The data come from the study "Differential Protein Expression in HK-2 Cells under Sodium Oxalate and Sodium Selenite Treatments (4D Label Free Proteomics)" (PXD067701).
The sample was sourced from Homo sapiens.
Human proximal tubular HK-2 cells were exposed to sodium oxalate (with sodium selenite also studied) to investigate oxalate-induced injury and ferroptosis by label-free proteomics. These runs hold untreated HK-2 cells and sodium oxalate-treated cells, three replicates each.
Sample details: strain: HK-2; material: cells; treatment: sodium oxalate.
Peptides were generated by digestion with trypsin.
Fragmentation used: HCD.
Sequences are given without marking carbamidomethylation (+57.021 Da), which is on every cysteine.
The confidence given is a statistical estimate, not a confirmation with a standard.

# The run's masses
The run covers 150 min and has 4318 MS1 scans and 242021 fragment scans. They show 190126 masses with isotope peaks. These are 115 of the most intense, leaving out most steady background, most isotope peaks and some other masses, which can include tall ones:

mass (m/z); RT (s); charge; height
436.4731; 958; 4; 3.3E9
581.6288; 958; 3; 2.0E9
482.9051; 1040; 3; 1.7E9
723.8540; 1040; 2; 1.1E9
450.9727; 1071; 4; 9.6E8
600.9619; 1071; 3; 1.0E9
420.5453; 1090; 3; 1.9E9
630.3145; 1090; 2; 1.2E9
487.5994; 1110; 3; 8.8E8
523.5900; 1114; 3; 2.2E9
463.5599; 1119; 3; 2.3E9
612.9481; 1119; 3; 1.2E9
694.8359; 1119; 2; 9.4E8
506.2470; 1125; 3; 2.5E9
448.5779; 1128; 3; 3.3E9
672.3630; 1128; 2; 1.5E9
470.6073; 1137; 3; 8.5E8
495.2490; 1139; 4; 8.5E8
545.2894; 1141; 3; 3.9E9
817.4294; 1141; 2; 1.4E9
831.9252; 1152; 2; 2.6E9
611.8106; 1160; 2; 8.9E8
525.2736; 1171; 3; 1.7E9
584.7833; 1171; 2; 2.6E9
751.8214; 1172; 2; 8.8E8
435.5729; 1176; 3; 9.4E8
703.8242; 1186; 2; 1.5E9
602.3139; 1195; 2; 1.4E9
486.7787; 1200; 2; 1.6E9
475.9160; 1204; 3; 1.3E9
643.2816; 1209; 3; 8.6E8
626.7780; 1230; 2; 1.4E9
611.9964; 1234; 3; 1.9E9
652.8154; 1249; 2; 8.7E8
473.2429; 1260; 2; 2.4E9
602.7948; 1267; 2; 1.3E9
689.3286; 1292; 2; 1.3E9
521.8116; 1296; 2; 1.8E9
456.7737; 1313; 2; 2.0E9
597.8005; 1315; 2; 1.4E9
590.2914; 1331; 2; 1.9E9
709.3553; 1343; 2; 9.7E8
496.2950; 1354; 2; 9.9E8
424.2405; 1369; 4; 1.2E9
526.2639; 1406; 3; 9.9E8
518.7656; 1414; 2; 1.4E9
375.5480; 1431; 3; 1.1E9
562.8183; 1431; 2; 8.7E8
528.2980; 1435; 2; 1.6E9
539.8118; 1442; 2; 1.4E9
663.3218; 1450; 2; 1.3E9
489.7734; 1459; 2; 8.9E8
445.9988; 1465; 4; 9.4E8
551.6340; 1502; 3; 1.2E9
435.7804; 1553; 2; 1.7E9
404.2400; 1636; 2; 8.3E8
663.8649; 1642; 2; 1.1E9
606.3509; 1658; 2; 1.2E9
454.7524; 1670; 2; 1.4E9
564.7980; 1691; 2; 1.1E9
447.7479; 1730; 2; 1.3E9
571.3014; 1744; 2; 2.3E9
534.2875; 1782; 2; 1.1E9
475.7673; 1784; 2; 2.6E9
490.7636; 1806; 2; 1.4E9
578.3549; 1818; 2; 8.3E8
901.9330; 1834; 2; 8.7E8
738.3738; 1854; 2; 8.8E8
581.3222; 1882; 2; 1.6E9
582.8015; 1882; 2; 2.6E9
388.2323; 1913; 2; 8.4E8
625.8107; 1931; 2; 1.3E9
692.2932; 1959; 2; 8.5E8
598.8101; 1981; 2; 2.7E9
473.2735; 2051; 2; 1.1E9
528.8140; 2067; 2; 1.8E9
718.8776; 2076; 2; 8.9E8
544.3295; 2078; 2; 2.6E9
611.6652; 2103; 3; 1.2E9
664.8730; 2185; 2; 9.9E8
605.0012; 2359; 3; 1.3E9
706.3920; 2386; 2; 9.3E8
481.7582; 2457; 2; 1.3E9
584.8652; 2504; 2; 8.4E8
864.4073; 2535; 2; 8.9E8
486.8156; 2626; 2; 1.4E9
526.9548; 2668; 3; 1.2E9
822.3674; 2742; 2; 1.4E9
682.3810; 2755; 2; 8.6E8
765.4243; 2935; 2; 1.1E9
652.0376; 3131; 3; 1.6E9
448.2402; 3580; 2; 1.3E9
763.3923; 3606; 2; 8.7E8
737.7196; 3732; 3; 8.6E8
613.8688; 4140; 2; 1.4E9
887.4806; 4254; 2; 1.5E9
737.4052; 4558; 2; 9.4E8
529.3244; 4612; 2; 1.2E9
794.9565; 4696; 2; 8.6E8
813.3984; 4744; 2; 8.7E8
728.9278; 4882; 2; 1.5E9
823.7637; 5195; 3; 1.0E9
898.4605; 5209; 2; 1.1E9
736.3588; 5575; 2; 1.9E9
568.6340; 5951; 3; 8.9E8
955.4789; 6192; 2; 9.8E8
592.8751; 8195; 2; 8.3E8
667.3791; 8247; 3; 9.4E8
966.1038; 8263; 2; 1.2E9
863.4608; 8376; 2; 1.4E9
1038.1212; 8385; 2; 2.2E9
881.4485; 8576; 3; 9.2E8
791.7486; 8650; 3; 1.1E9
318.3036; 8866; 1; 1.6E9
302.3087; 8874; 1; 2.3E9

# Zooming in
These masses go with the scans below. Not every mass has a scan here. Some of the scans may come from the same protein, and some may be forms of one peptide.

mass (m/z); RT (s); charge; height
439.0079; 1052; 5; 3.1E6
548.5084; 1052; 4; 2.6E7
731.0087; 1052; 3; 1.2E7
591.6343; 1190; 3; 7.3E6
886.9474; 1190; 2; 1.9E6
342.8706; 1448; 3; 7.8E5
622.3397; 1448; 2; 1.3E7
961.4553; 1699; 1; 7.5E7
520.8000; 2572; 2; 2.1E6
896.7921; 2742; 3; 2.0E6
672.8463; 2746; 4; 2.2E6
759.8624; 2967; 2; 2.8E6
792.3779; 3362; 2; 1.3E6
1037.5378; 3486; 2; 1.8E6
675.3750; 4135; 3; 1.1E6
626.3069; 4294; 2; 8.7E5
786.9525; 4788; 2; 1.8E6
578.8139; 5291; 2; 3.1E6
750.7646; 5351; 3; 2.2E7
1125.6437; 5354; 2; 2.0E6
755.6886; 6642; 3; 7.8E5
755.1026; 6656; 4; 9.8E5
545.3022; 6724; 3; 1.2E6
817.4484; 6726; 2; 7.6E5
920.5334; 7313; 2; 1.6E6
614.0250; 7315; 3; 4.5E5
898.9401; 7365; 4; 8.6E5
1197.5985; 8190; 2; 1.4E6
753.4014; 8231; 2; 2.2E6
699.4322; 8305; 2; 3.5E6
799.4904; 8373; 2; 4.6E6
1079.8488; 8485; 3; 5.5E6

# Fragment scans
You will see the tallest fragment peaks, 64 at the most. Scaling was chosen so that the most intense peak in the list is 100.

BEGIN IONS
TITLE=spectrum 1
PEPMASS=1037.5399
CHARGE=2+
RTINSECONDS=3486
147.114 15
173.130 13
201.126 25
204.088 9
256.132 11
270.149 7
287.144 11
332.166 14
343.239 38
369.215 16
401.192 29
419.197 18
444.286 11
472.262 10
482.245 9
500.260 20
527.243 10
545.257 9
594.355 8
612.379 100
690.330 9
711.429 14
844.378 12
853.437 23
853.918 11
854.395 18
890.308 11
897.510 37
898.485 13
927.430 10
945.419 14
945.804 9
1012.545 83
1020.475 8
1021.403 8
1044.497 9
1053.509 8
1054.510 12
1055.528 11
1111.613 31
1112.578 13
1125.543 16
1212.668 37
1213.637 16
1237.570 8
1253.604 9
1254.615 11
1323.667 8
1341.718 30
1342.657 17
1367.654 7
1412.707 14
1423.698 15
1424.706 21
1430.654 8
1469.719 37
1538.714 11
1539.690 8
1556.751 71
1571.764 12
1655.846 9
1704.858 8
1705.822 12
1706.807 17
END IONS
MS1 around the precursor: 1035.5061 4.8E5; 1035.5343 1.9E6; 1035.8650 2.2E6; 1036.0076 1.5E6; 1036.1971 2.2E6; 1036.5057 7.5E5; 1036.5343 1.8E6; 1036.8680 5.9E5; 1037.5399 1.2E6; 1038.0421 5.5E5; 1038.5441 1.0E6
Peak identities:
* 147.114 = y1
* 343.239 = y3
* 444.286 = y4
* 612.379 = y6
* 711.429 = y7
* 897.510 = y9
* 1012.545 = y10
* 1111.613 = y11
* 1212.668 = y12
* 1341.718 = y13
* 1412.707 = y14
* 1556.751 = y16
* 1655.846 = y17
* 201.126 = b2
* 332.166 = b3
* 419.197 = b4
* 594.355 = y6-H2O
* 1323.667 = y13-H2O
* 401.192 = b4-H2O
* 500.260 = b5-H2O
* 844.378 = b9-H2O
* 945.419 = b10-H2O
* 1044.497 = b11-H2O
* 173.130 = a2
* 270.149 = internal PAT
* 369.215 = internal VPAT
Suggested sequence: SLMSVSGAETVN[+0.9840]GEVPATPVK, high
Source protein: RELT-like protein 1 (RELL1, Q8IUW5)

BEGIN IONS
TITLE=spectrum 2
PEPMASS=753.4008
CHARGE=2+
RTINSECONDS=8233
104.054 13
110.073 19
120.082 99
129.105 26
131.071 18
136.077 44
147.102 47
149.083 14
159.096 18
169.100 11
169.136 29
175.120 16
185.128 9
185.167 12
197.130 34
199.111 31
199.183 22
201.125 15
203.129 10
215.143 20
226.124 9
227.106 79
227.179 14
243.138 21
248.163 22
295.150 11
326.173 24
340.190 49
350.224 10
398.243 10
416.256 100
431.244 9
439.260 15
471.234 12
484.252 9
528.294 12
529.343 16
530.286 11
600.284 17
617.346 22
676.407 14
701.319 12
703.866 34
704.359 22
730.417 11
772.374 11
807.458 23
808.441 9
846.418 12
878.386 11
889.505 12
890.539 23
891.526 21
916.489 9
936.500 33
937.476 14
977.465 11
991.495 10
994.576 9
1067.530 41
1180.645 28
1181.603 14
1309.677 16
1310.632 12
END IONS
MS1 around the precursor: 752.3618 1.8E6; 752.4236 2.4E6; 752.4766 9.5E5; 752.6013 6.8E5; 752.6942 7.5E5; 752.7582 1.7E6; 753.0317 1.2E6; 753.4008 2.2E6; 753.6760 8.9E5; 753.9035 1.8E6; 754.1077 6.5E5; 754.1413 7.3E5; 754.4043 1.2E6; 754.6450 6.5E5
Peak identities:
* 248.163 = y2
* 416.256 = y4
* 529.343 = y5
* 676.407 = y6
* 807.458 = y7
* 936.500 = y8
* 1067.530 = y9
* 1180.645 = y10
* 1309.677 = y11
* 703.866 = y12++
* 197.130 = b2
* 326.173 = b3
* 439.260 = b4
* 977.465 = b8
* 129.105 = y1-H2O
* 398.243 = y4-H2O
* 169.136 = a2
* 340.190 = internal PEL
* 471.234 = internal PELM
* 104.054 = immonium M
* 120.082 = immonium F
Suggested sequence: VPELMEMFLPATK, high
Source protein: AP-1 complex subunit gamma-1 (AP1G1, O43747)

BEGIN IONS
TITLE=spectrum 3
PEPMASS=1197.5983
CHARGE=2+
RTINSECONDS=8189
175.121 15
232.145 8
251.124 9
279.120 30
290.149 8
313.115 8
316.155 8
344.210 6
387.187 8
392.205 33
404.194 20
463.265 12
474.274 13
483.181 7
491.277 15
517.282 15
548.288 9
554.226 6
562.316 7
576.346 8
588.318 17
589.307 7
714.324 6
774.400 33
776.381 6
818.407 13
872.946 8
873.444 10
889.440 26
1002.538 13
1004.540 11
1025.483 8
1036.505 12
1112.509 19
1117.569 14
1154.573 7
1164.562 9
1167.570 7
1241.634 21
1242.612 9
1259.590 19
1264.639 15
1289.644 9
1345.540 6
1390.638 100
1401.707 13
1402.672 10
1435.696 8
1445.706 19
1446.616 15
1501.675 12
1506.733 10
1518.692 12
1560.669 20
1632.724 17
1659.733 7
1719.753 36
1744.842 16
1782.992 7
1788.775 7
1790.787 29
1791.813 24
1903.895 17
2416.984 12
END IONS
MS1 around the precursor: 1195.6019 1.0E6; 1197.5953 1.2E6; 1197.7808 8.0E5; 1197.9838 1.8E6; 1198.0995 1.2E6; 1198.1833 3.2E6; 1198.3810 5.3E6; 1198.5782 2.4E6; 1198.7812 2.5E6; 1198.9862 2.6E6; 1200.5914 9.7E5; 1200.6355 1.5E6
Peak identities:
* 175.121 = y1
* 290.149 = y2
* 404.194 = y3
* 517.282 = y4
* 588.318 = y5
* 774.400 = y6
* 889.440 = y7
* 1036.505 = y8
* 1164.562 = y9
* 1390.638 = y11
* 1518.692 = y12
* 1632.724 = y13
* 1719.753 = y14
* 1790.787 = y15
* 1903.895 = y16
* 279.120 = b2
* 392.205 = b3
* 491.277 = b4
* 1004.540 = b9
* 1501.675 = y12-NH3
* 251.124 = a2
Suggested sequence: FMLVLASNQPEQFDWAINDR, high
Source protein: ATPase family AAA domain-containing protein 3A (ATAD3A, Q9NVI7)

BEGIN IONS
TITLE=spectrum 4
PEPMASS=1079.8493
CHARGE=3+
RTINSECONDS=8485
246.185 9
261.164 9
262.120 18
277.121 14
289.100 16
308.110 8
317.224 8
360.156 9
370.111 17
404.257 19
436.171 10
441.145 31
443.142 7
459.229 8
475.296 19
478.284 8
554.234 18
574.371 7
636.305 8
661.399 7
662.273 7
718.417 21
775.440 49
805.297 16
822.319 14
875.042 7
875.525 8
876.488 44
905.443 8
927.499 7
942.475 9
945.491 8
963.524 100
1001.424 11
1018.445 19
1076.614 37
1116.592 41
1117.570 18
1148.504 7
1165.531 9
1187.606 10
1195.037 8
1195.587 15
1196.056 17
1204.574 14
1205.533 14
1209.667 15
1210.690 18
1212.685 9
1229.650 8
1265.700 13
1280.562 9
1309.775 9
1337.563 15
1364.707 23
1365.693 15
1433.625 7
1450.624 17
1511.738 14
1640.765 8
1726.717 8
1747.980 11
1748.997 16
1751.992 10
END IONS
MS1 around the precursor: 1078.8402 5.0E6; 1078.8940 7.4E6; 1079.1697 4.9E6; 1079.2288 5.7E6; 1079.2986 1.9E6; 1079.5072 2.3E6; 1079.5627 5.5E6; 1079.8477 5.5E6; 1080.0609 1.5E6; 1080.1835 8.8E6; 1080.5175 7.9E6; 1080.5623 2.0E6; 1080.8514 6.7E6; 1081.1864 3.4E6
Peak identities:
* 246.185 = y2
* 317.224 = y3
* 404.257 = y4
* 475.296 = y5
* 574.371 = y6
* 661.399 = y7
* 718.417 = y8
* 775.440 = y9
* 876.488 = y10
* 963.524 = y11
* 1076.614 = y12
* 1364.707 = y14
* 1511.738 = y15
* 262.120 = b2
* 662.273 = b6
* 822.319 = b7
* 1018.445 = b9
* 1165.531 = b10
* 1280.562 = b11
* 1337.563 = b12
* 1450.624 = b13
* 945.491 = y11-H2O
* 942.475 = y18-NH3++
* 805.297 = b7-NH3
* 1001.424 = b9-NH3
* 1148.504 = b10-NH3
* 1433.625 = b13-NH3
* 261.164 = internal LF
* 277.121 = internal FE
* 289.100 = internal CQ
* 308.110 = internal FC
* 436.171 = internal FCQ
* 459.229 = internal PVFD
Suggested sequence: FNVGEDCPVFDGLFEFCQLSTGGSVASAVK, high
Source protein: Histone deacetylase 1 (HDAC1, Q13547)

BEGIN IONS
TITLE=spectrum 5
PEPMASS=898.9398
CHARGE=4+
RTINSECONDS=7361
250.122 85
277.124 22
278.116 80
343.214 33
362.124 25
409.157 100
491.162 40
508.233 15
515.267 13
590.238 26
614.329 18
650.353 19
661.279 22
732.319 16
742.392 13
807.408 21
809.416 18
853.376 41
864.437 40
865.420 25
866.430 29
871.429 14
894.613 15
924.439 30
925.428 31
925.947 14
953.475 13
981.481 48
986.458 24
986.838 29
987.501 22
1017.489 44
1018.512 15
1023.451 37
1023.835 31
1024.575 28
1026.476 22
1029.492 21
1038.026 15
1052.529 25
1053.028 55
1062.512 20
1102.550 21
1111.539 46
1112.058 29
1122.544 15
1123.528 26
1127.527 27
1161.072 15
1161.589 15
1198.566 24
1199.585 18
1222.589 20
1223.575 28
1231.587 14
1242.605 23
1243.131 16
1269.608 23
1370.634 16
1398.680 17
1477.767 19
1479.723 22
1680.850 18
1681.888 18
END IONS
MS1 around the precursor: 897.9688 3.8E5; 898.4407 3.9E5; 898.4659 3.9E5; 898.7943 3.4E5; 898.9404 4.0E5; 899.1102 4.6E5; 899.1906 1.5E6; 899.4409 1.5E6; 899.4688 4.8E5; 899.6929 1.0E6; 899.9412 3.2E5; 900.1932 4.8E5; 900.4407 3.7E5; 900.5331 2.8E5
Peak identities:
* 343.214 = y3
* 809.416 = y7
* 1026.476 = y9
* 1127.527 = y10
* 1198.566 = y11
* 1269.608 = y12
* 981.481 = y18++
* 1038.026 = y19++
* 1111.539 = y20++
* 1161.072 = y21++
* 1242.605 = y22++
* 871.429 = y23+++
* 986.458 = y26+++
* 278.116 = b2
* 409.157 = b3
* 1029.492 = y19-NH3++
* 1102.550 = y20-H2O++
* 250.122 = a2
Suggested sequence: NYMVQTEDQYVFIHEALLEAATCGHTEVPAR, high
Source protein: Receptor-type tyrosine-protein phosphatase F (PTPRF, P10586)

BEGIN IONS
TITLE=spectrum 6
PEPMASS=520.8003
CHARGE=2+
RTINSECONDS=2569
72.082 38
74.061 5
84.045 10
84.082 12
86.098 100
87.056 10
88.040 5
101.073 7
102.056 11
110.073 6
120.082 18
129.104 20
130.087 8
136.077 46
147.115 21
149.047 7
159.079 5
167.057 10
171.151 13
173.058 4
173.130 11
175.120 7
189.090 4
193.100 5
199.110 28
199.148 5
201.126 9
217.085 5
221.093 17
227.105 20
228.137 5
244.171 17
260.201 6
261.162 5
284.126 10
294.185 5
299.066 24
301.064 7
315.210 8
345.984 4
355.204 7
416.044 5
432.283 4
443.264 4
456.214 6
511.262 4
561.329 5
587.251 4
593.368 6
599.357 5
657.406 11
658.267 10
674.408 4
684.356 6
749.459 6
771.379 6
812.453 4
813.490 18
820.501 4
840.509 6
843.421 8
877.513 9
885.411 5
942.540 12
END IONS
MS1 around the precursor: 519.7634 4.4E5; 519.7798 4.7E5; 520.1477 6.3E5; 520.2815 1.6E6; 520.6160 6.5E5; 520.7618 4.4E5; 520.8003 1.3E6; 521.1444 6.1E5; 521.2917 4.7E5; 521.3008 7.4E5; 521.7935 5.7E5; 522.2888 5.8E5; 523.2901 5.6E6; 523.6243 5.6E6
Peak identities:
* 147.115 = y1
* 294.185 = y2
* 593.368 = y5
* 749.459 = y7
* 820.501 = y8
* 877.513 = y9
* 221.093 = b2
* 129.104 = y1-H2O
* 130.087 = y1-NH3
* 193.100 = a2
* 228.137 = internal AGV
* 72.082 = immonium V
* 74.061 = immonium T
* 84.082 = immonium K-NH3
* 120.082 = immonium F
* 136.077 = immonium Y
Suggested sequence: YGAGVVTVFK, fairly high
Source protein: ADP-ribosylhydrolase ARH3 (ADPRS, Q9NX46)

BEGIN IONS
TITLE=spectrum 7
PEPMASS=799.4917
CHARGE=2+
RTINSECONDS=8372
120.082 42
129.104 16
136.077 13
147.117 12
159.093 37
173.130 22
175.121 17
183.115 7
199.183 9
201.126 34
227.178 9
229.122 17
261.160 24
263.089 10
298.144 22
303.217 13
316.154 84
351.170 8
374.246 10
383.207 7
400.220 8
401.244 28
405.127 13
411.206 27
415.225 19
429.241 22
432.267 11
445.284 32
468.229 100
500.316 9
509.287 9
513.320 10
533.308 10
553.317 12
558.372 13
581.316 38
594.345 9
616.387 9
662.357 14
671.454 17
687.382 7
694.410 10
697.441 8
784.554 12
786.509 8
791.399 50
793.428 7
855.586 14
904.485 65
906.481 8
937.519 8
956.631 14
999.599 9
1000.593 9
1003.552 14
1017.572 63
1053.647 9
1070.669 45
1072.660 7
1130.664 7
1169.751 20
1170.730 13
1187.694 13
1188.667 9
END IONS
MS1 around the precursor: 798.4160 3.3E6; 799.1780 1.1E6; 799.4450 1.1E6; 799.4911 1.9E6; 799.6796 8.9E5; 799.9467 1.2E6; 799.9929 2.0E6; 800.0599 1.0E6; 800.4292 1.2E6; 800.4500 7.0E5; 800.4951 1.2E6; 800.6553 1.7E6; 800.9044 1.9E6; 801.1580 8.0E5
Peak identities:
* 147.117 = y1
* 261.160 = y2
* 374.246 = y3
* 445.284 = y4
* 558.372 = y5
* 671.454 = y6
* 855.586 = y8
* 956.631 = y9
* 1070.669 = y10
* 1169.751 = y11
* 201.126 = b2
* 316.154 = b3
* 429.241 = b4
* 129.104 = y1-H2O
* 1053.647 = y10-NH3
* 183.115 = b2-H2O
* 298.144 = b3-H2O
* 173.130 = a2
* 401.244 = a4
* 415.225 = internal SDLV
Suggested sequence: LSDLVNTAILIALNK, high
Source protein: Nuclear pore complex protein Nup133 (NUP133, Q8WUM0)

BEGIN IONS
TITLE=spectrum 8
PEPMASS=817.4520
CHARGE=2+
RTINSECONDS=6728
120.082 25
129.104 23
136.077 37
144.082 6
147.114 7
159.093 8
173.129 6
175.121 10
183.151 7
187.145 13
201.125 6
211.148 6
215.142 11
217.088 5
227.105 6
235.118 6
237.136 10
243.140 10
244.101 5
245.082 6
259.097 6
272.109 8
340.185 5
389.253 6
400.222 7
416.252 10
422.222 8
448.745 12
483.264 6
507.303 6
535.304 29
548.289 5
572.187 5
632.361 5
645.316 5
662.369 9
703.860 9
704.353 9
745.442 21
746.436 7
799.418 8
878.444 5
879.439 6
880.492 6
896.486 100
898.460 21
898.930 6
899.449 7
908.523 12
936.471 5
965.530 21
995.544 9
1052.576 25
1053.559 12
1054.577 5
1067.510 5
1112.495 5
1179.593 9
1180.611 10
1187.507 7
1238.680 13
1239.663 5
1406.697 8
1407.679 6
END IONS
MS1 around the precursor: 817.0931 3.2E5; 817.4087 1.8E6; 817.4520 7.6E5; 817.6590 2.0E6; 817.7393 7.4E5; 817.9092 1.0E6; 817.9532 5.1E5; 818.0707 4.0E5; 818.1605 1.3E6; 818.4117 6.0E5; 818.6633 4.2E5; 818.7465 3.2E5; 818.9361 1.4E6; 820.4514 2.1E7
Compared with scan 2, this peptide measures about 128.10 Da heavier. Recurring here: scan 2's y4, y9 and y12++.
Peak identities:
* 147.114 = y1
* 416.252 = y4
* 936.471 = y8
* 1067.510 = y9
* 1180.611 = y10
* 1406.697 = y12
* 703.860 = y12++
* 129.104 = y1-H2O
* 211.148 = b2-NH3
* 120.082 = immonium F
Suggested sequence: KVPELMEMFLPATK, fairly high
Source protein: AP-1 complex subunit gamma-1 (AP1G1, O43747)

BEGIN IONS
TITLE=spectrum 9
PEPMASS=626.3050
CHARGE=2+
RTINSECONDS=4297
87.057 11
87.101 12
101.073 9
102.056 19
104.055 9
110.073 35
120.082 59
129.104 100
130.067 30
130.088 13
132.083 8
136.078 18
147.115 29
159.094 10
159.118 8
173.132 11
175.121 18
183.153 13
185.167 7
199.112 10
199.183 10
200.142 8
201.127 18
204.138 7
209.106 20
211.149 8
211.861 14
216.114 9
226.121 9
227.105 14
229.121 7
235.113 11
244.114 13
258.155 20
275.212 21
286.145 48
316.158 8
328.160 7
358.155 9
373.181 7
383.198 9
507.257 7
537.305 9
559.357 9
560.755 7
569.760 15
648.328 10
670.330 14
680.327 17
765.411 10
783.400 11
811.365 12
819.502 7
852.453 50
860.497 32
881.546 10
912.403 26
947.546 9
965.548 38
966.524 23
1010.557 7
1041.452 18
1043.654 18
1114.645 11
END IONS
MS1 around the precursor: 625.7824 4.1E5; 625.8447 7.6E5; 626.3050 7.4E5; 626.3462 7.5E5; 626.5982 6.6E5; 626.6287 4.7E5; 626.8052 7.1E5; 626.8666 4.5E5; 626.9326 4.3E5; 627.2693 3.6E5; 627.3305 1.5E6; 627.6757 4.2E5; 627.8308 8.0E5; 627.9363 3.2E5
Peak identities:
* 175.121 = y1
* 680.327 = y5
* 811.365 = y6
* 912.403 = y7
* 1041.452 = y8
* 569.760 = y9++
* 211.149 = b2
* 560.755 = y9-H2O++
* 183.153 = a2
* 102.056 = immonium E
* 104.055 = immonium M
* 120.082 = immonium F
* 159.094 = immonium W
Suggested sequence: LPETMGDFWR, fairly high
Source protein: Receptor-type tyrosine-protein phosphatase F (PTPRF, P10586)

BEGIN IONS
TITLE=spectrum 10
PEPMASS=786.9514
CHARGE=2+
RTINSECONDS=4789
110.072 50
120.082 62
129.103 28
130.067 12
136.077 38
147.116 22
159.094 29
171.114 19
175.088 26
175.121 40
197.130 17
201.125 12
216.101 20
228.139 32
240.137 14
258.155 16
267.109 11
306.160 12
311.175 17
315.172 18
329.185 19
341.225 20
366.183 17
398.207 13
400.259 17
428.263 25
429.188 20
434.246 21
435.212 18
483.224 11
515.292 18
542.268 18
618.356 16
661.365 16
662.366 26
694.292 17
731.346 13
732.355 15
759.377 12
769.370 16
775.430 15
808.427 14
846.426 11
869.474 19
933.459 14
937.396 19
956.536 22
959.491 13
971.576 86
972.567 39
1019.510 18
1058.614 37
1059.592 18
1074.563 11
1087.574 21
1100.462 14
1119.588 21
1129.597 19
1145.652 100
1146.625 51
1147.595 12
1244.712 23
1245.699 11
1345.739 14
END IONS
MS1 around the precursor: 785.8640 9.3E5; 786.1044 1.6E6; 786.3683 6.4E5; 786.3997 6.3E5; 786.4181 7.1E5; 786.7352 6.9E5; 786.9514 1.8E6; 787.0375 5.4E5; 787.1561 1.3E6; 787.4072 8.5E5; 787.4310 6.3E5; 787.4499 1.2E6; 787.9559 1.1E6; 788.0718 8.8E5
Peak identities:
* 175.121 = y1
* 428.263 = y4
* 662.366 = y6
* 971.576 = y9
* 1058.614 = y10
* 1145.652 = y11
* 1244.712 = y12
* 171.114 = b2
* 329.185 = b4
* 515.292 = b6
* 240.137 = b3-H2O
* 311.175 = b4-H2O
* 216.101 = internal GSA
* 315.172 = internal GSAV
* 120.082 = immonium F
Suggested sequence: LGSAVSSPVLFSPVGR, high
Source protein: Nuclear pore complex protein Nup133 (NUP133, Q8WUM0)

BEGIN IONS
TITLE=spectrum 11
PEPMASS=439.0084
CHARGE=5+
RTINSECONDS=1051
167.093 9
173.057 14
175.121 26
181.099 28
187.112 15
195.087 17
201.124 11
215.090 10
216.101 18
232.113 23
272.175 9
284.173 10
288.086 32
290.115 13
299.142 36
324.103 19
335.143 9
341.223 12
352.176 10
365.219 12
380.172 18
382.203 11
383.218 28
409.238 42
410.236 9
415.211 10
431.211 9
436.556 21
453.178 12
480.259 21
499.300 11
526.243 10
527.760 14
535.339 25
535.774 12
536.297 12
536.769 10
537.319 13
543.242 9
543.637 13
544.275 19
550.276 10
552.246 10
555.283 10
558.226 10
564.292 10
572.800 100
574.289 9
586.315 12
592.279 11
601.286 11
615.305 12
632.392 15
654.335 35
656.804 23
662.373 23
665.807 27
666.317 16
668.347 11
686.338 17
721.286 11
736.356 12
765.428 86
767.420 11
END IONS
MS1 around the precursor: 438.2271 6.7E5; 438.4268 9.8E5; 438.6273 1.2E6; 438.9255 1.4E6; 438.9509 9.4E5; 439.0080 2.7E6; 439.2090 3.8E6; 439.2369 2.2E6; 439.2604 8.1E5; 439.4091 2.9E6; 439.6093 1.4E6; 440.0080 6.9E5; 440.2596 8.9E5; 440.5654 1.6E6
Peak identities:
* 175.121 = y1
* 409.238 = y3
* 765.428 = y6
* 383.218 = y6++
* 480.259 = y8++
* 572.800 = y10++
* 382.203 = y10+++
* 654.335 = y11++
* 436.556 = y11+++
* 173.057 = b2
* 288.086 = b3
* 558.226 = b6
* 721.286 = b7
* 535.774 = y9-NH3++
* 564.292 = y10-NH3++
* 380.172 = internal GQGH
Suggested sequence: DGDVGNYYYGQGHPMKPHR, high
Source protein: Histone deacetylase 1 (HDAC1, Q13547)

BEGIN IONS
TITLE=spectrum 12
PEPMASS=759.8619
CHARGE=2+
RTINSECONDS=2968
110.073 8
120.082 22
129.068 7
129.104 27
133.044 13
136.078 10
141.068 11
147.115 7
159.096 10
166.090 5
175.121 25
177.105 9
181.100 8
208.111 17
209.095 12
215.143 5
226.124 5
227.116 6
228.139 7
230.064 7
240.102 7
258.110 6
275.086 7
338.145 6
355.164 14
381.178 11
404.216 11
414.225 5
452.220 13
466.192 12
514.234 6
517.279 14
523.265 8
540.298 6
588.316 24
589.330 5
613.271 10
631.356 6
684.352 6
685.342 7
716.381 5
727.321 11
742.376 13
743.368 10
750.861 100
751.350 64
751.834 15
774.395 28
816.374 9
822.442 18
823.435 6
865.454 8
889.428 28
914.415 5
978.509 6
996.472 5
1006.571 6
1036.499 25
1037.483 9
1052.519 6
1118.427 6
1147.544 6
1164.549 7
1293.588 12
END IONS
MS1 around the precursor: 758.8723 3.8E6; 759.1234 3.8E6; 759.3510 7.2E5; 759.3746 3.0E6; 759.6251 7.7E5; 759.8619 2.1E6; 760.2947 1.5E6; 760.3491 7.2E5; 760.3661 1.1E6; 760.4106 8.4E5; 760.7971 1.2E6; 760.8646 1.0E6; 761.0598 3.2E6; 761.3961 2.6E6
Compared with scan 3, the neutral mass is about 875.47 Da lighter. The peaks in common include that scan's y1, y4, y5, y6, y7, y8 and y9.
Peak identities:
* 175.121 = y1
* 517.279 = y4
* 588.316 = y5
* 774.395 = y6
* 889.428 = y7
* 1036.499 = y8
* 1164.549 = y9
* 1293.588 = y10
* 226.124 = b2
* 355.164 = b3
* 1147.544 = y9-NH3
* 208.111 = b2-H2O
* 209.095 = b2-NH3
* 466.192 = b4-NH3
* 613.271 = b5-NH3
* 727.321 = b6-H2O
* 750.861 = precursor-H2O++
* 751.350 = precursor-NH3++
* 228.139 = internal IN
* 240.102 = internal EQ-H2O
* 258.110 = internal EQ
* 120.082 = immonium F
* 159.096 = immonium W
Suggested sequence: QPEQFDWAINDR, high
Source protein: ATPase family AAA domain-containing protein 3A (ATAD3A, Q9NVI7)

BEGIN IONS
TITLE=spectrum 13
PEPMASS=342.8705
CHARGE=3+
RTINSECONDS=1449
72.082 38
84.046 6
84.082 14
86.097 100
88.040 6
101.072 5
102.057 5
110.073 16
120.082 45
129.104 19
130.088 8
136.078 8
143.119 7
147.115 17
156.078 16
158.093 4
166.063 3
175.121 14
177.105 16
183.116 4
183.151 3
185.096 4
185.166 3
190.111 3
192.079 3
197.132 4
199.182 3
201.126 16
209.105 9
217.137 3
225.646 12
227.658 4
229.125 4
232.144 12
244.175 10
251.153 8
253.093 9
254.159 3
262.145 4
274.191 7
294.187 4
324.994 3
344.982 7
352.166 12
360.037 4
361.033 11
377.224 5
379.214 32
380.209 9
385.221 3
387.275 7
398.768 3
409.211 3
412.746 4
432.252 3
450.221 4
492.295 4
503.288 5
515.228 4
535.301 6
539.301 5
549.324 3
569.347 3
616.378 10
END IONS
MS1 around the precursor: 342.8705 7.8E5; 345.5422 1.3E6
Peak identities:
* 175.121 = y1
* 232.144 = y2
* 492.295 = y4
* 549.324 = y5
* 251.153 = b2
* 379.214 = b3
* 190.111 = b3++
* 535.301 = b5
* 158.093 = y1-NH3
* 72.082 = immonium V
* 84.046 = immonium Q-NH3
* 86.097 = immonium L/I
* 101.072 = immonium Q
* 110.073 = immonium H
* 120.082 = immonium F
Suggested sequence: IHQVGLFGR, fairly high
Source protein: Nuclear pore complex protein Nup133 (NUP133, Q8WUM0)

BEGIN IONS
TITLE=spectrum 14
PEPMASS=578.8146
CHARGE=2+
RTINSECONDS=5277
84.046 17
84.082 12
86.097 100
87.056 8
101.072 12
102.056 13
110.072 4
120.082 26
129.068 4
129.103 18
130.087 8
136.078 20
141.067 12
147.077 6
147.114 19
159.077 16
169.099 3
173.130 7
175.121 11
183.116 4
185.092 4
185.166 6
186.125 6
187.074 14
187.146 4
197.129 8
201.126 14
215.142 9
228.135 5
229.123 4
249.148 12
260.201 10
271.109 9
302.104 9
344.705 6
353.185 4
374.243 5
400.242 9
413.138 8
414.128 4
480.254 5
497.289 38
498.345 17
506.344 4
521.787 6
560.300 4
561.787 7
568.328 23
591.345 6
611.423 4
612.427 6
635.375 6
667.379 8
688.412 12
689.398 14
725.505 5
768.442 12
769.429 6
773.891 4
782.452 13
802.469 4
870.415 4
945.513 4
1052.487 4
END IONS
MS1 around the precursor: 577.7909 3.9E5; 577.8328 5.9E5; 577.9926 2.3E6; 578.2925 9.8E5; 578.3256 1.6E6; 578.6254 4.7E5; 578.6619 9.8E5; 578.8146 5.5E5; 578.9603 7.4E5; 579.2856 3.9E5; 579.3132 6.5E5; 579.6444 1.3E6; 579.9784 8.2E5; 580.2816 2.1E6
Peak identities:
* 147.114 = y1
* 260.201 = y2
* 506.344 = y4
* 635.375 = y5
* 782.452 = y6
* 945.513 = y7
* 521.787 = y8++
* 129.103 = y1-H2O
* 130.087 = y1-NH3
* 87.056 = a1
* 84.046 = immonium E-H2O
* 84.082 = immonium K-NH3
* 86.097 = immonium L/I
* 102.056 = immonium E
* 120.082 = immonium F
* 136.078 = immonium Y
Suggested sequence: NPYFEFVLK, high
Source protein: Nuclear pore complex protein Nup133 (NUP133, Q8WUM0)

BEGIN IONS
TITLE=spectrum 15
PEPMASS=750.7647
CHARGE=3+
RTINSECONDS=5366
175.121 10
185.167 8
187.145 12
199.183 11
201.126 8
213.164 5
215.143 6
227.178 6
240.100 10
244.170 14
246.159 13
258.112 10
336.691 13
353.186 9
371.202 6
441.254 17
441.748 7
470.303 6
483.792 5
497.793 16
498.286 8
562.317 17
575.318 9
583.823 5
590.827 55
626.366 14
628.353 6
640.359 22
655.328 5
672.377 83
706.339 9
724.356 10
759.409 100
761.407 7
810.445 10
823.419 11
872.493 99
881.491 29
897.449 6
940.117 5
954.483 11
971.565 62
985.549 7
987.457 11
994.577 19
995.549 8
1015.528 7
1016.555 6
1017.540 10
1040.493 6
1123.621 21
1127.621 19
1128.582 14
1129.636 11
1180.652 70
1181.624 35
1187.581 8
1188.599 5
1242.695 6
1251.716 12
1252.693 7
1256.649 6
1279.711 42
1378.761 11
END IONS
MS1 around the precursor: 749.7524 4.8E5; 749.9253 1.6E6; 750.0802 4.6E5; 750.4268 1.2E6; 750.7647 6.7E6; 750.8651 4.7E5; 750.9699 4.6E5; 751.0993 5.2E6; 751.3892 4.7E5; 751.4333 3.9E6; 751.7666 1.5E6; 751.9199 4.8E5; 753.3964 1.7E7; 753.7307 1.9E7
Peak identities:
* 175.121 = y1
* 246.159 = y2
* 575.318 = y5
* 672.377 = y6
* 336.691 = y6++
* 759.409 = y7
* 872.493 = y8
* 971.565 = y9
* 227.178 = b2
* 810.445 = b7
* 881.491 = b8
* 441.254 = b8++
* 994.577 = b9
* 497.793 = b9++
* 1123.621 = b10
* 562.317 = b10++
* 1180.652 = b11
* 590.827 = b11++
* 1279.711 = b12
* 640.359 = b12++
* 371.202 = y7-H2O++
* 199.183 = a2
* 1251.716 = a12
* 201.126 = internal LS
Suggested sequence: LLSRPQDALEGVVLSPSLEAR, high
Source protein: ATPase family AAA domain-containing protein 3A (ATAD3A, Q9NVI7)

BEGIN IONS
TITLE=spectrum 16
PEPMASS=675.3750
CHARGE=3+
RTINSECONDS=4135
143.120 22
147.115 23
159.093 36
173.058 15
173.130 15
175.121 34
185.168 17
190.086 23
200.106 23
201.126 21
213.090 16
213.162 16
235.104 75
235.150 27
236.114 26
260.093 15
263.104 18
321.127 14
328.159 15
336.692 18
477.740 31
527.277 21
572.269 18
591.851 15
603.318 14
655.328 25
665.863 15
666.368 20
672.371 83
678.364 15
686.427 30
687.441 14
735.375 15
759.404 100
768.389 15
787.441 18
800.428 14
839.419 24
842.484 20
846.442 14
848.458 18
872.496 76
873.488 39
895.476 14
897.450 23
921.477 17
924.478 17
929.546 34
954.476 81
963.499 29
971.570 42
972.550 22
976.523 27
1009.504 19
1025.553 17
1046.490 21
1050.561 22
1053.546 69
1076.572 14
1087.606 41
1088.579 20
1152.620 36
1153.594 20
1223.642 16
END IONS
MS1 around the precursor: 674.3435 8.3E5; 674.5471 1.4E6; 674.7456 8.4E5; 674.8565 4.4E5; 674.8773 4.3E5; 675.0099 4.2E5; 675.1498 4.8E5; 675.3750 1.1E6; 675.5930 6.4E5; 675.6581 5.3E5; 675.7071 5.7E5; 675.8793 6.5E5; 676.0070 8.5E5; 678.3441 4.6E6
Compared with scan 15, the neutral mass is about 226.17 Da lighter. Recurring here: scan 15's y1, y6, y6++, y7, y8 and y9. Moved by the same mass, divided by the ion's charge: that scan's b8 to 655.328 (b6 here), b10 to 897.450 (b8 here), b11 to 954.476 (b9 here), b11++ to 477.740 (b9++ here), b12 to 1053.546 (b10 here).
Peak identities:
* 175.121 = y1
* 672.371 = y6
* 336.692 = y6++
* 759.404 = y7
* 872.496 = y8
* 971.570 = y9
* 655.328 = b6
* 328.159 = b6++
* 897.450 = b8
* 954.476 = b9
* 477.740 = b9++
* 1053.546 = b10
* 527.277 = b10++
* 1152.620 = b11
* 1025.553 = a10
Suggested sequence: SRPQDALEGVVLSPSLEAR, high
Source protein: ATPase family AAA domain-containing protein 3A (ATAD3A, Q9NVI7)

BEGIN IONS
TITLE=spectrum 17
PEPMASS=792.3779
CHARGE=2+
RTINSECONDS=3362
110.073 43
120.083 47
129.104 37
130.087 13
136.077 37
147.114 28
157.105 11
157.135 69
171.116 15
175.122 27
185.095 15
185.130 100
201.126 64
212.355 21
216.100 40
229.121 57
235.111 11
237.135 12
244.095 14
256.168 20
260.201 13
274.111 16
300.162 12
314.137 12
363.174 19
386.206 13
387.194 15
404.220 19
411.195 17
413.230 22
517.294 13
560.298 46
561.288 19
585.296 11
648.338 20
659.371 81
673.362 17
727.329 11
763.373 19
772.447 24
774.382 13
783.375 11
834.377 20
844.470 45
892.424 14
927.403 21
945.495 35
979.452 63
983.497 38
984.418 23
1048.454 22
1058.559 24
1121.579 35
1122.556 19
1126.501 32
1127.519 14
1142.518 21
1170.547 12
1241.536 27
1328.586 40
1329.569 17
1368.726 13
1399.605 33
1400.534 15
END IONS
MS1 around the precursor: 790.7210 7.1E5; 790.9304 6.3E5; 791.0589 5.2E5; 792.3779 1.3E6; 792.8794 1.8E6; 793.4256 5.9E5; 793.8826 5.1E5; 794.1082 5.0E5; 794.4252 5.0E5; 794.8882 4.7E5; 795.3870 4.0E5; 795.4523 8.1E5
Peak identities:
* 147.114 = y1
* 404.220 = y3
* 517.294 = y4
* 648.338 = y5
* 763.373 = y6
* 892.424 = y7
* 979.452 = y8
* 1126.501 = y9
* 1241.536 = y10
* 1328.586 = y11
* 1399.605 = y12
* 185.130 = b2
* 256.168 = b3
* 129.104 = y1-H2O
* 130.087 = y1-NH3
* 386.206 = y3-H2O
* 387.194 = y3-NH3
* 157.135 = a2
* 783.375 = precursor-H2O++
* 120.083 = immonium F
Suggested sequence: ALASDFSEDMLQEK, high
Source protein: Nuclear pore complex protein Nup133 (NUP133, Q8WUM0)

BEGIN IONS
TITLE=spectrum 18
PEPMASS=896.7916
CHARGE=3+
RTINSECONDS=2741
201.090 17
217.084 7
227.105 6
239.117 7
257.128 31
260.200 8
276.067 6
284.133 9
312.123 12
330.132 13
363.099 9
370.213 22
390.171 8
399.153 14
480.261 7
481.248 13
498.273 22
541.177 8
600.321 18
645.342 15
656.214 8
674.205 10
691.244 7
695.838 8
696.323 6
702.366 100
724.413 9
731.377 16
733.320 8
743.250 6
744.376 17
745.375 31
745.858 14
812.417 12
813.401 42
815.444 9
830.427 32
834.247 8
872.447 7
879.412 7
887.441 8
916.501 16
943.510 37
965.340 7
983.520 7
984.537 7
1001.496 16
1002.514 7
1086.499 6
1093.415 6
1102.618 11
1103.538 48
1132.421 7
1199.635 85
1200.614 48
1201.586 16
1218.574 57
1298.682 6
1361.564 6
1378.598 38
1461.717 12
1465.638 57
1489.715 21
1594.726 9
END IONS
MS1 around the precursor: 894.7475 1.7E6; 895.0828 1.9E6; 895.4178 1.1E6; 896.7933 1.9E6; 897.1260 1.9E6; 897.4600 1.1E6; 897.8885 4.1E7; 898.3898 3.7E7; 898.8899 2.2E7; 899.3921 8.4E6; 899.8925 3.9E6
Peak identities:
* 815.444 = y9
* 916.501 = y10
* 1199.635 = y12
* 600.321 = y12++
* 1298.682 = y13
* 731.377 = y14++
* 872.447 = b7
* 1001.496 = b8
* 695.838 = b11++
* 1489.715 = b12
* 745.375 = b12++
* 1086.499 = b19-H2O++
* 390.171 = internal PEY
Suggested sequence: REESLEKEPEYVPWTATSGPGGIR, fairly high
Source protein: Nuclear pore complex protein Nup133 (NUP133, Q8WUM0)

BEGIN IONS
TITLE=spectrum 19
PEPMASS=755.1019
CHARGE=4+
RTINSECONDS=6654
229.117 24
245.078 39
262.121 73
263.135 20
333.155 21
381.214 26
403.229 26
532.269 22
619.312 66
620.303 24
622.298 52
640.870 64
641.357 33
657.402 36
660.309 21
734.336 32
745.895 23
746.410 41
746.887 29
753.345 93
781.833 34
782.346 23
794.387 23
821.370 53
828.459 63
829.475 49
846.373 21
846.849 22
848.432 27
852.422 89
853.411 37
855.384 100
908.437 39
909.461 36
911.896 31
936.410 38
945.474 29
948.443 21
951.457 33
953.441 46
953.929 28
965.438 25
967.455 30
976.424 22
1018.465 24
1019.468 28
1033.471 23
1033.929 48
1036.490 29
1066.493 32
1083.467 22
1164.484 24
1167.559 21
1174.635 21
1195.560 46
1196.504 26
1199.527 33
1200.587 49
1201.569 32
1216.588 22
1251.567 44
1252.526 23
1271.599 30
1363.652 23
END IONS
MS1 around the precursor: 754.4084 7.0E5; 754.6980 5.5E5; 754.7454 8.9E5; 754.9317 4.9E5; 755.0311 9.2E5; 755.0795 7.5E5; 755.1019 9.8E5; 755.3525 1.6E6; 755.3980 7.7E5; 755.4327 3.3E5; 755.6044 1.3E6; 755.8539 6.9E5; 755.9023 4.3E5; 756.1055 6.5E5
Peak identities:
* 403.229 = y3
* 532.269 = y4
* 619.312 = y5
* 734.336 = y6
* 821.370 = y7
* 1164.484 = y10
* 781.833 = y14++
* 911.896 = y16++
* 976.424 = y17++
* 1033.929 = y18++
* 1083.467 = y19++
* 229.117 = b2
* 622.298 = b6
* 753.345 = b7
* 951.457 = b9
* 1066.493 = b10
* 1195.560 = b11
* 846.373 = y15-H2O++
* 846.849 = y15-NH3++
Suggested sequence: DLGHAQMVVDELFSSHSDLDSDSELDR, high
Source protein: Nuclear pore complex protein Nup133 (NUP133, Q8WUM0)

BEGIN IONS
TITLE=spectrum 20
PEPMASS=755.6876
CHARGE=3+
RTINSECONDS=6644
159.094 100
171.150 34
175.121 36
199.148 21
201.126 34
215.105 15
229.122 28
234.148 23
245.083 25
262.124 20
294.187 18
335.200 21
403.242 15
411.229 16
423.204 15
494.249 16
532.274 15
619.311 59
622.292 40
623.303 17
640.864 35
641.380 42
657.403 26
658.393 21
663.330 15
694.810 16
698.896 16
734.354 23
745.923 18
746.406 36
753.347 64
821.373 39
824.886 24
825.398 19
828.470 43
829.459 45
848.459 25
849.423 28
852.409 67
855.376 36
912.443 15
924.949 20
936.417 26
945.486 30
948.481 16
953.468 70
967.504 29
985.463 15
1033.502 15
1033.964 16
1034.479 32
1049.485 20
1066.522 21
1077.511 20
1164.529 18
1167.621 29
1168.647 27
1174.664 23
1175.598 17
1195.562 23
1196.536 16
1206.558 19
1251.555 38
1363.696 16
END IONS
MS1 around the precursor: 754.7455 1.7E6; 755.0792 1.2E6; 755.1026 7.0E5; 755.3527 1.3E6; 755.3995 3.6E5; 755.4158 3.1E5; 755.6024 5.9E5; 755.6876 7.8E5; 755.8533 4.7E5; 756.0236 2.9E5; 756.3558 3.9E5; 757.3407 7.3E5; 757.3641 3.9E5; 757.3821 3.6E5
Compared with scan 19, the neutral mass is about 752.34 Da lighter. The peaks in common include that scan's y4, y5 and y7.
Peak identities:
* 175.121 = y1
* 532.274 = y4
* 619.311 = y5
* 821.373 = y7
* 1049.485 = y9
* 1251.555 = y11
* 694.810 = y12++
* 855.376 = y15++
* 1033.964 = y18++
* 199.148 = b2
* 171.150 = a2
Suggested sequence: VVDELFSSHSDLDSDSELDR, fairly high
Source protein: Nuclear pore complex protein Nup133 (NUP133, Q8WUM0)

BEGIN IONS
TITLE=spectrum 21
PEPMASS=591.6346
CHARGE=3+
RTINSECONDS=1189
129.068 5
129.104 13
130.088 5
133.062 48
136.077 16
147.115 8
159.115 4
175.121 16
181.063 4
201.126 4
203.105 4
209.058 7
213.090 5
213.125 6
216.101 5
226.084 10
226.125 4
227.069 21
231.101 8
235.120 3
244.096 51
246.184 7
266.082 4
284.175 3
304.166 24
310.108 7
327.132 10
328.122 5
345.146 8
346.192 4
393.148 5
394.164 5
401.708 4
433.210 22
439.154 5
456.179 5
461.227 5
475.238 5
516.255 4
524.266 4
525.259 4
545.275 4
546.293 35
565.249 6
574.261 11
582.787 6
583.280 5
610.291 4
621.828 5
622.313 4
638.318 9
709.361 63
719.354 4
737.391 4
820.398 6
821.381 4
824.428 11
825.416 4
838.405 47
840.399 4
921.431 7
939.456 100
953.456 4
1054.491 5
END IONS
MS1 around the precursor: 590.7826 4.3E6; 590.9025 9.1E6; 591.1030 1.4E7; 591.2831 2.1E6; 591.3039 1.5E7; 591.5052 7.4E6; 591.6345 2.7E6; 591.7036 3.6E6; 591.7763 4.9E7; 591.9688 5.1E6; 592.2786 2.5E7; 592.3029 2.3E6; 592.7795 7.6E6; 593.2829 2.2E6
Peak identities:
* 147.115 = y1
* 246.184 = y2
* 524.266 = y4
* 638.318 = y5
* 737.391 = y6
* 824.428 = y7
* 953.456 = y8
* 1054.491 = y9
* 719.354 = b6
* 820.398 = b7
* 475.238 = b8++
* 129.104 = y1-H2O
* 130.088 = y1-NH3
* 401.708 = b7-H2O++
* 136.077 = immonium Y
Suggested sequence: FPHHSITESVNYDVK, fairly high
Source protein: Nuclear pore complex protein Nup133 (NUP133, Q8WUM0)

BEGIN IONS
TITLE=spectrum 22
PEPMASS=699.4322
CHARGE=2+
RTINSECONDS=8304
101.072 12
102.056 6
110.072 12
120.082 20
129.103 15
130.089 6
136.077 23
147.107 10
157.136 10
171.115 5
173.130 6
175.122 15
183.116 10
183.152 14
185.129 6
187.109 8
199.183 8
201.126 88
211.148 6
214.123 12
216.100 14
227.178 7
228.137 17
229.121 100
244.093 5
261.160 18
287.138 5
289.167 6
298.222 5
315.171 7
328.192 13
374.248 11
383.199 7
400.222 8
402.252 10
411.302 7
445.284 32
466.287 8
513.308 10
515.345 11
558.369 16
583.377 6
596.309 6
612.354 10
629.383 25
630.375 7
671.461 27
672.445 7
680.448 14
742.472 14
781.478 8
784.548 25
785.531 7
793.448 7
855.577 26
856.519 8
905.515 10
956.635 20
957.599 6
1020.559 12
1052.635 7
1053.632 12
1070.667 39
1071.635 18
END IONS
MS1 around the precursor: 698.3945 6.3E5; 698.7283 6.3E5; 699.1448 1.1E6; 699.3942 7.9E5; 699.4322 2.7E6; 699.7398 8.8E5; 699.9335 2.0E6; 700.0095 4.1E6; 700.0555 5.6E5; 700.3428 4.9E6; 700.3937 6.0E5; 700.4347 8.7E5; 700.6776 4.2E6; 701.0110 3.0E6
Compared with scan 7, the neutral mass is about 200.12 Da lighter. The peaks in common include that scan's y2, y3, y4, y5, y6, y8, y9 and y10. Moved by the same mass: that scan's b4 to 229.121 (b2 here).
Peak identities:
* 261.160 = y2
* 374.248 = y3
* 445.284 = y4
* 558.369 = y5
* 671.461 = y6
* 784.548 = y7
* 855.577 = y8
* 956.635 = y9
* 1070.667 = y10
* 229.121 = b2
* 328.192 = b3
* 129.103 = y1-H2O
* 130.089 = y1-NH3
* 596.309 = b6-H2O
* 201.126 = a2
* 287.138 = internal NTA
* 315.171 = internal VNT
* 400.222 = internal NTAI
* 411.302 = internal AILI
Suggested sequence: DLVNTAILIALNK, high
Source protein: Nuclear pore complex protein Nup133 (NUP133, Q8WUM0)

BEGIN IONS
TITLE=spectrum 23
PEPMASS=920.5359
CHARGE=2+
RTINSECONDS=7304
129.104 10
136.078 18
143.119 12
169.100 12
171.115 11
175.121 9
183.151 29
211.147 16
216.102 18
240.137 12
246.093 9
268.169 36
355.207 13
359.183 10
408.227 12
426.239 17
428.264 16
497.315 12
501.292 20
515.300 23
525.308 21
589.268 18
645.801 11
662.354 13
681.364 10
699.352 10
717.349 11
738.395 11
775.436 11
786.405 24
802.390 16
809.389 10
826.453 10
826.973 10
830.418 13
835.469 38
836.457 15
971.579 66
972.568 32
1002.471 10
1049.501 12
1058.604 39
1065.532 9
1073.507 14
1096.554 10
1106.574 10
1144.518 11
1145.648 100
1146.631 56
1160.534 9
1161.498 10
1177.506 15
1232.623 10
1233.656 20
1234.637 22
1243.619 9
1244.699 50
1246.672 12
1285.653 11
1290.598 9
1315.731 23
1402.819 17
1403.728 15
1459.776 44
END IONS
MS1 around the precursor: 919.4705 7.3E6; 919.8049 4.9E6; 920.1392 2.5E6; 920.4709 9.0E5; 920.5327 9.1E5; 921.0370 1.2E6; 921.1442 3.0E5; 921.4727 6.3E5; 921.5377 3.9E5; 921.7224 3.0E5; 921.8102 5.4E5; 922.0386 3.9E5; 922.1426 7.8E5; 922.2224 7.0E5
Against scan 10, this peptide measures about 267.17 Da heavier. Shared peaks include scan 10's y1, y4, y6, y9, y10, y11 and y12.
Peak identities:
* 175.121 = y1
* 428.264 = y4
* 515.300 = y5
* 662.354 = y6
* 775.436 = y7
* 971.579 = y9
* 1058.604 = y10
* 1145.648 = y11
* 1244.699 = y12
* 1315.731 = y13
* 1459.776 = y15
* 835.469 = y17++
* 171.115 = b2
* 268.169 = b3
* 525.308 = b6
* 826.453 = y17-H2O++
* 826.973 = y17-NH3++
* 143.119 = a2
* 183.151 = internal LP-CO
* 211.147 = internal LP
* 426.239 = internal PLGSA
Suggested sequence: GLPLGSAVSSPVLFSPVGR, high
Source protein: Nuclear pore complex protein Nup133 (NUP133, Q8WUM0)

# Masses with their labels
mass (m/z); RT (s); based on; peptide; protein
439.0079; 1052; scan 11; DGDVGNYYYGQGHPMKPHR; HDAC1
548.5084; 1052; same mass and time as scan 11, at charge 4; DGDVGNYYYGQGHPMKPHR; HDAC1
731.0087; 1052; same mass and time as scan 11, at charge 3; DGDVGNYYYGQGHPMKPHR; HDAC1
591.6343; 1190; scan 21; FPHHSITESVNYDVK; NUP133
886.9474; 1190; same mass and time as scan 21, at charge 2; FPHHSITESVNYDVK; NUP133
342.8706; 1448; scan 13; IHQVGLFGR; NUP133
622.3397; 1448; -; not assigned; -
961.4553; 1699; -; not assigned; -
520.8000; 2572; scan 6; YGAGVVTVFK; ADPRS
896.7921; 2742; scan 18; REESLEKEPEYVPWTATSGPGGIR; NUP133
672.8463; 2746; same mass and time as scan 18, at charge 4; REESLEKEPEYVPWTATSGPGGIR; NUP133
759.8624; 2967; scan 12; QPEQFDWAINDR; ATAD3A
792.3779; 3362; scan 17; ALASDFSEDMLQEK; NUP133
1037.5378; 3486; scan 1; SLMSVSGAETVN[+0.9840]GEVPATPVK; RELL1
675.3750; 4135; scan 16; SRPQDALEGVVLSPSLEAR; ATAD3A
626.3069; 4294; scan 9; LPETMGDFWR; PTPRF
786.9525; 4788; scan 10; LGSAVSSPVLFSPVGR; NUP133
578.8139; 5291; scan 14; NPYFEFVLK; NUP133
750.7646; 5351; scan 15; LLSRPQDALEGVVLSPSLEAR; ATAD3A
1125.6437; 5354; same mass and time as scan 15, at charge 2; LLSRPQDALEGVVLSPSLEAR; ATAD3A
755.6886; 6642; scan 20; VVDELFSSHSDLDSDSELDR; NUP133
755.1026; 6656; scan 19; DLGHAQMVVDELFSSHSDLDSDSELDR; NUP133
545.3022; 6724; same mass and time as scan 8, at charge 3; KVPELMEMFLPATK; AP1G1
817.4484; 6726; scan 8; KVPELMEMFLPATK; AP1G1
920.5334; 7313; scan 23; GLPLGSAVSSPVLFSPVGR; NUP133
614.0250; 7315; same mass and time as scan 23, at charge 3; GLPLGSAVSSPVLFSPVGR; NUP133
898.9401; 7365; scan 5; NYMVQTEDQYVFIHEALLEAATCGHTEVPAR; PTPRF
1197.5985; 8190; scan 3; FMLVLASNQPEQFDWAINDR; ATAD3A
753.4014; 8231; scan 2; VPELMEMFLPATK; AP1G1
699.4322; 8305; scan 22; DLVNTAILIALNK; NUP133
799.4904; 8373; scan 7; LSDLVNTAILIALNK; NUP133
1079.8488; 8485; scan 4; FNVGEDCPVFDGLFEFCQLSTGGSVASAVK; HDAC1

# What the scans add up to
- Scans 2 and 8: 2 peptides of AP-1 complex subunit gamma-1 (AP1G1, O43747). These scans cover residues 167-180 of its 822 residues.
- Scans 3, 12, 15 and 16: 4 peptides of ATPase family AAA domain-containing protein 3A (ATAD3A, Q9NVI7). These scans cover residues 307-327 and 447-466 of its 586 residues.
- Scans 4 and 11: 2 peptides of Histone deacetylase 1 (HDAC1, Q13547). These scans cover residues 16-34 and 94-123 of its 482 residues.
- Scans 5 and 9: 2 peptides of Receptor-type tyrosine-protein phosphatase F (PTPRF, P10586). These scans cover residues 1427-1436 and 1588-1618 of its 1907 residues.
- Scans 7, 10, 13, 14, 17, 18, 19, 20, 21, 22 and 23: 11 peptides of Nuclear pore complex protein Nup133 (NUP133, Q8WUM0). These scans cover residues 36-54, 68-82, 533-559, 615-623, 660-674, 752-775, 978-991 and 1137-1145 of its 1156 residues.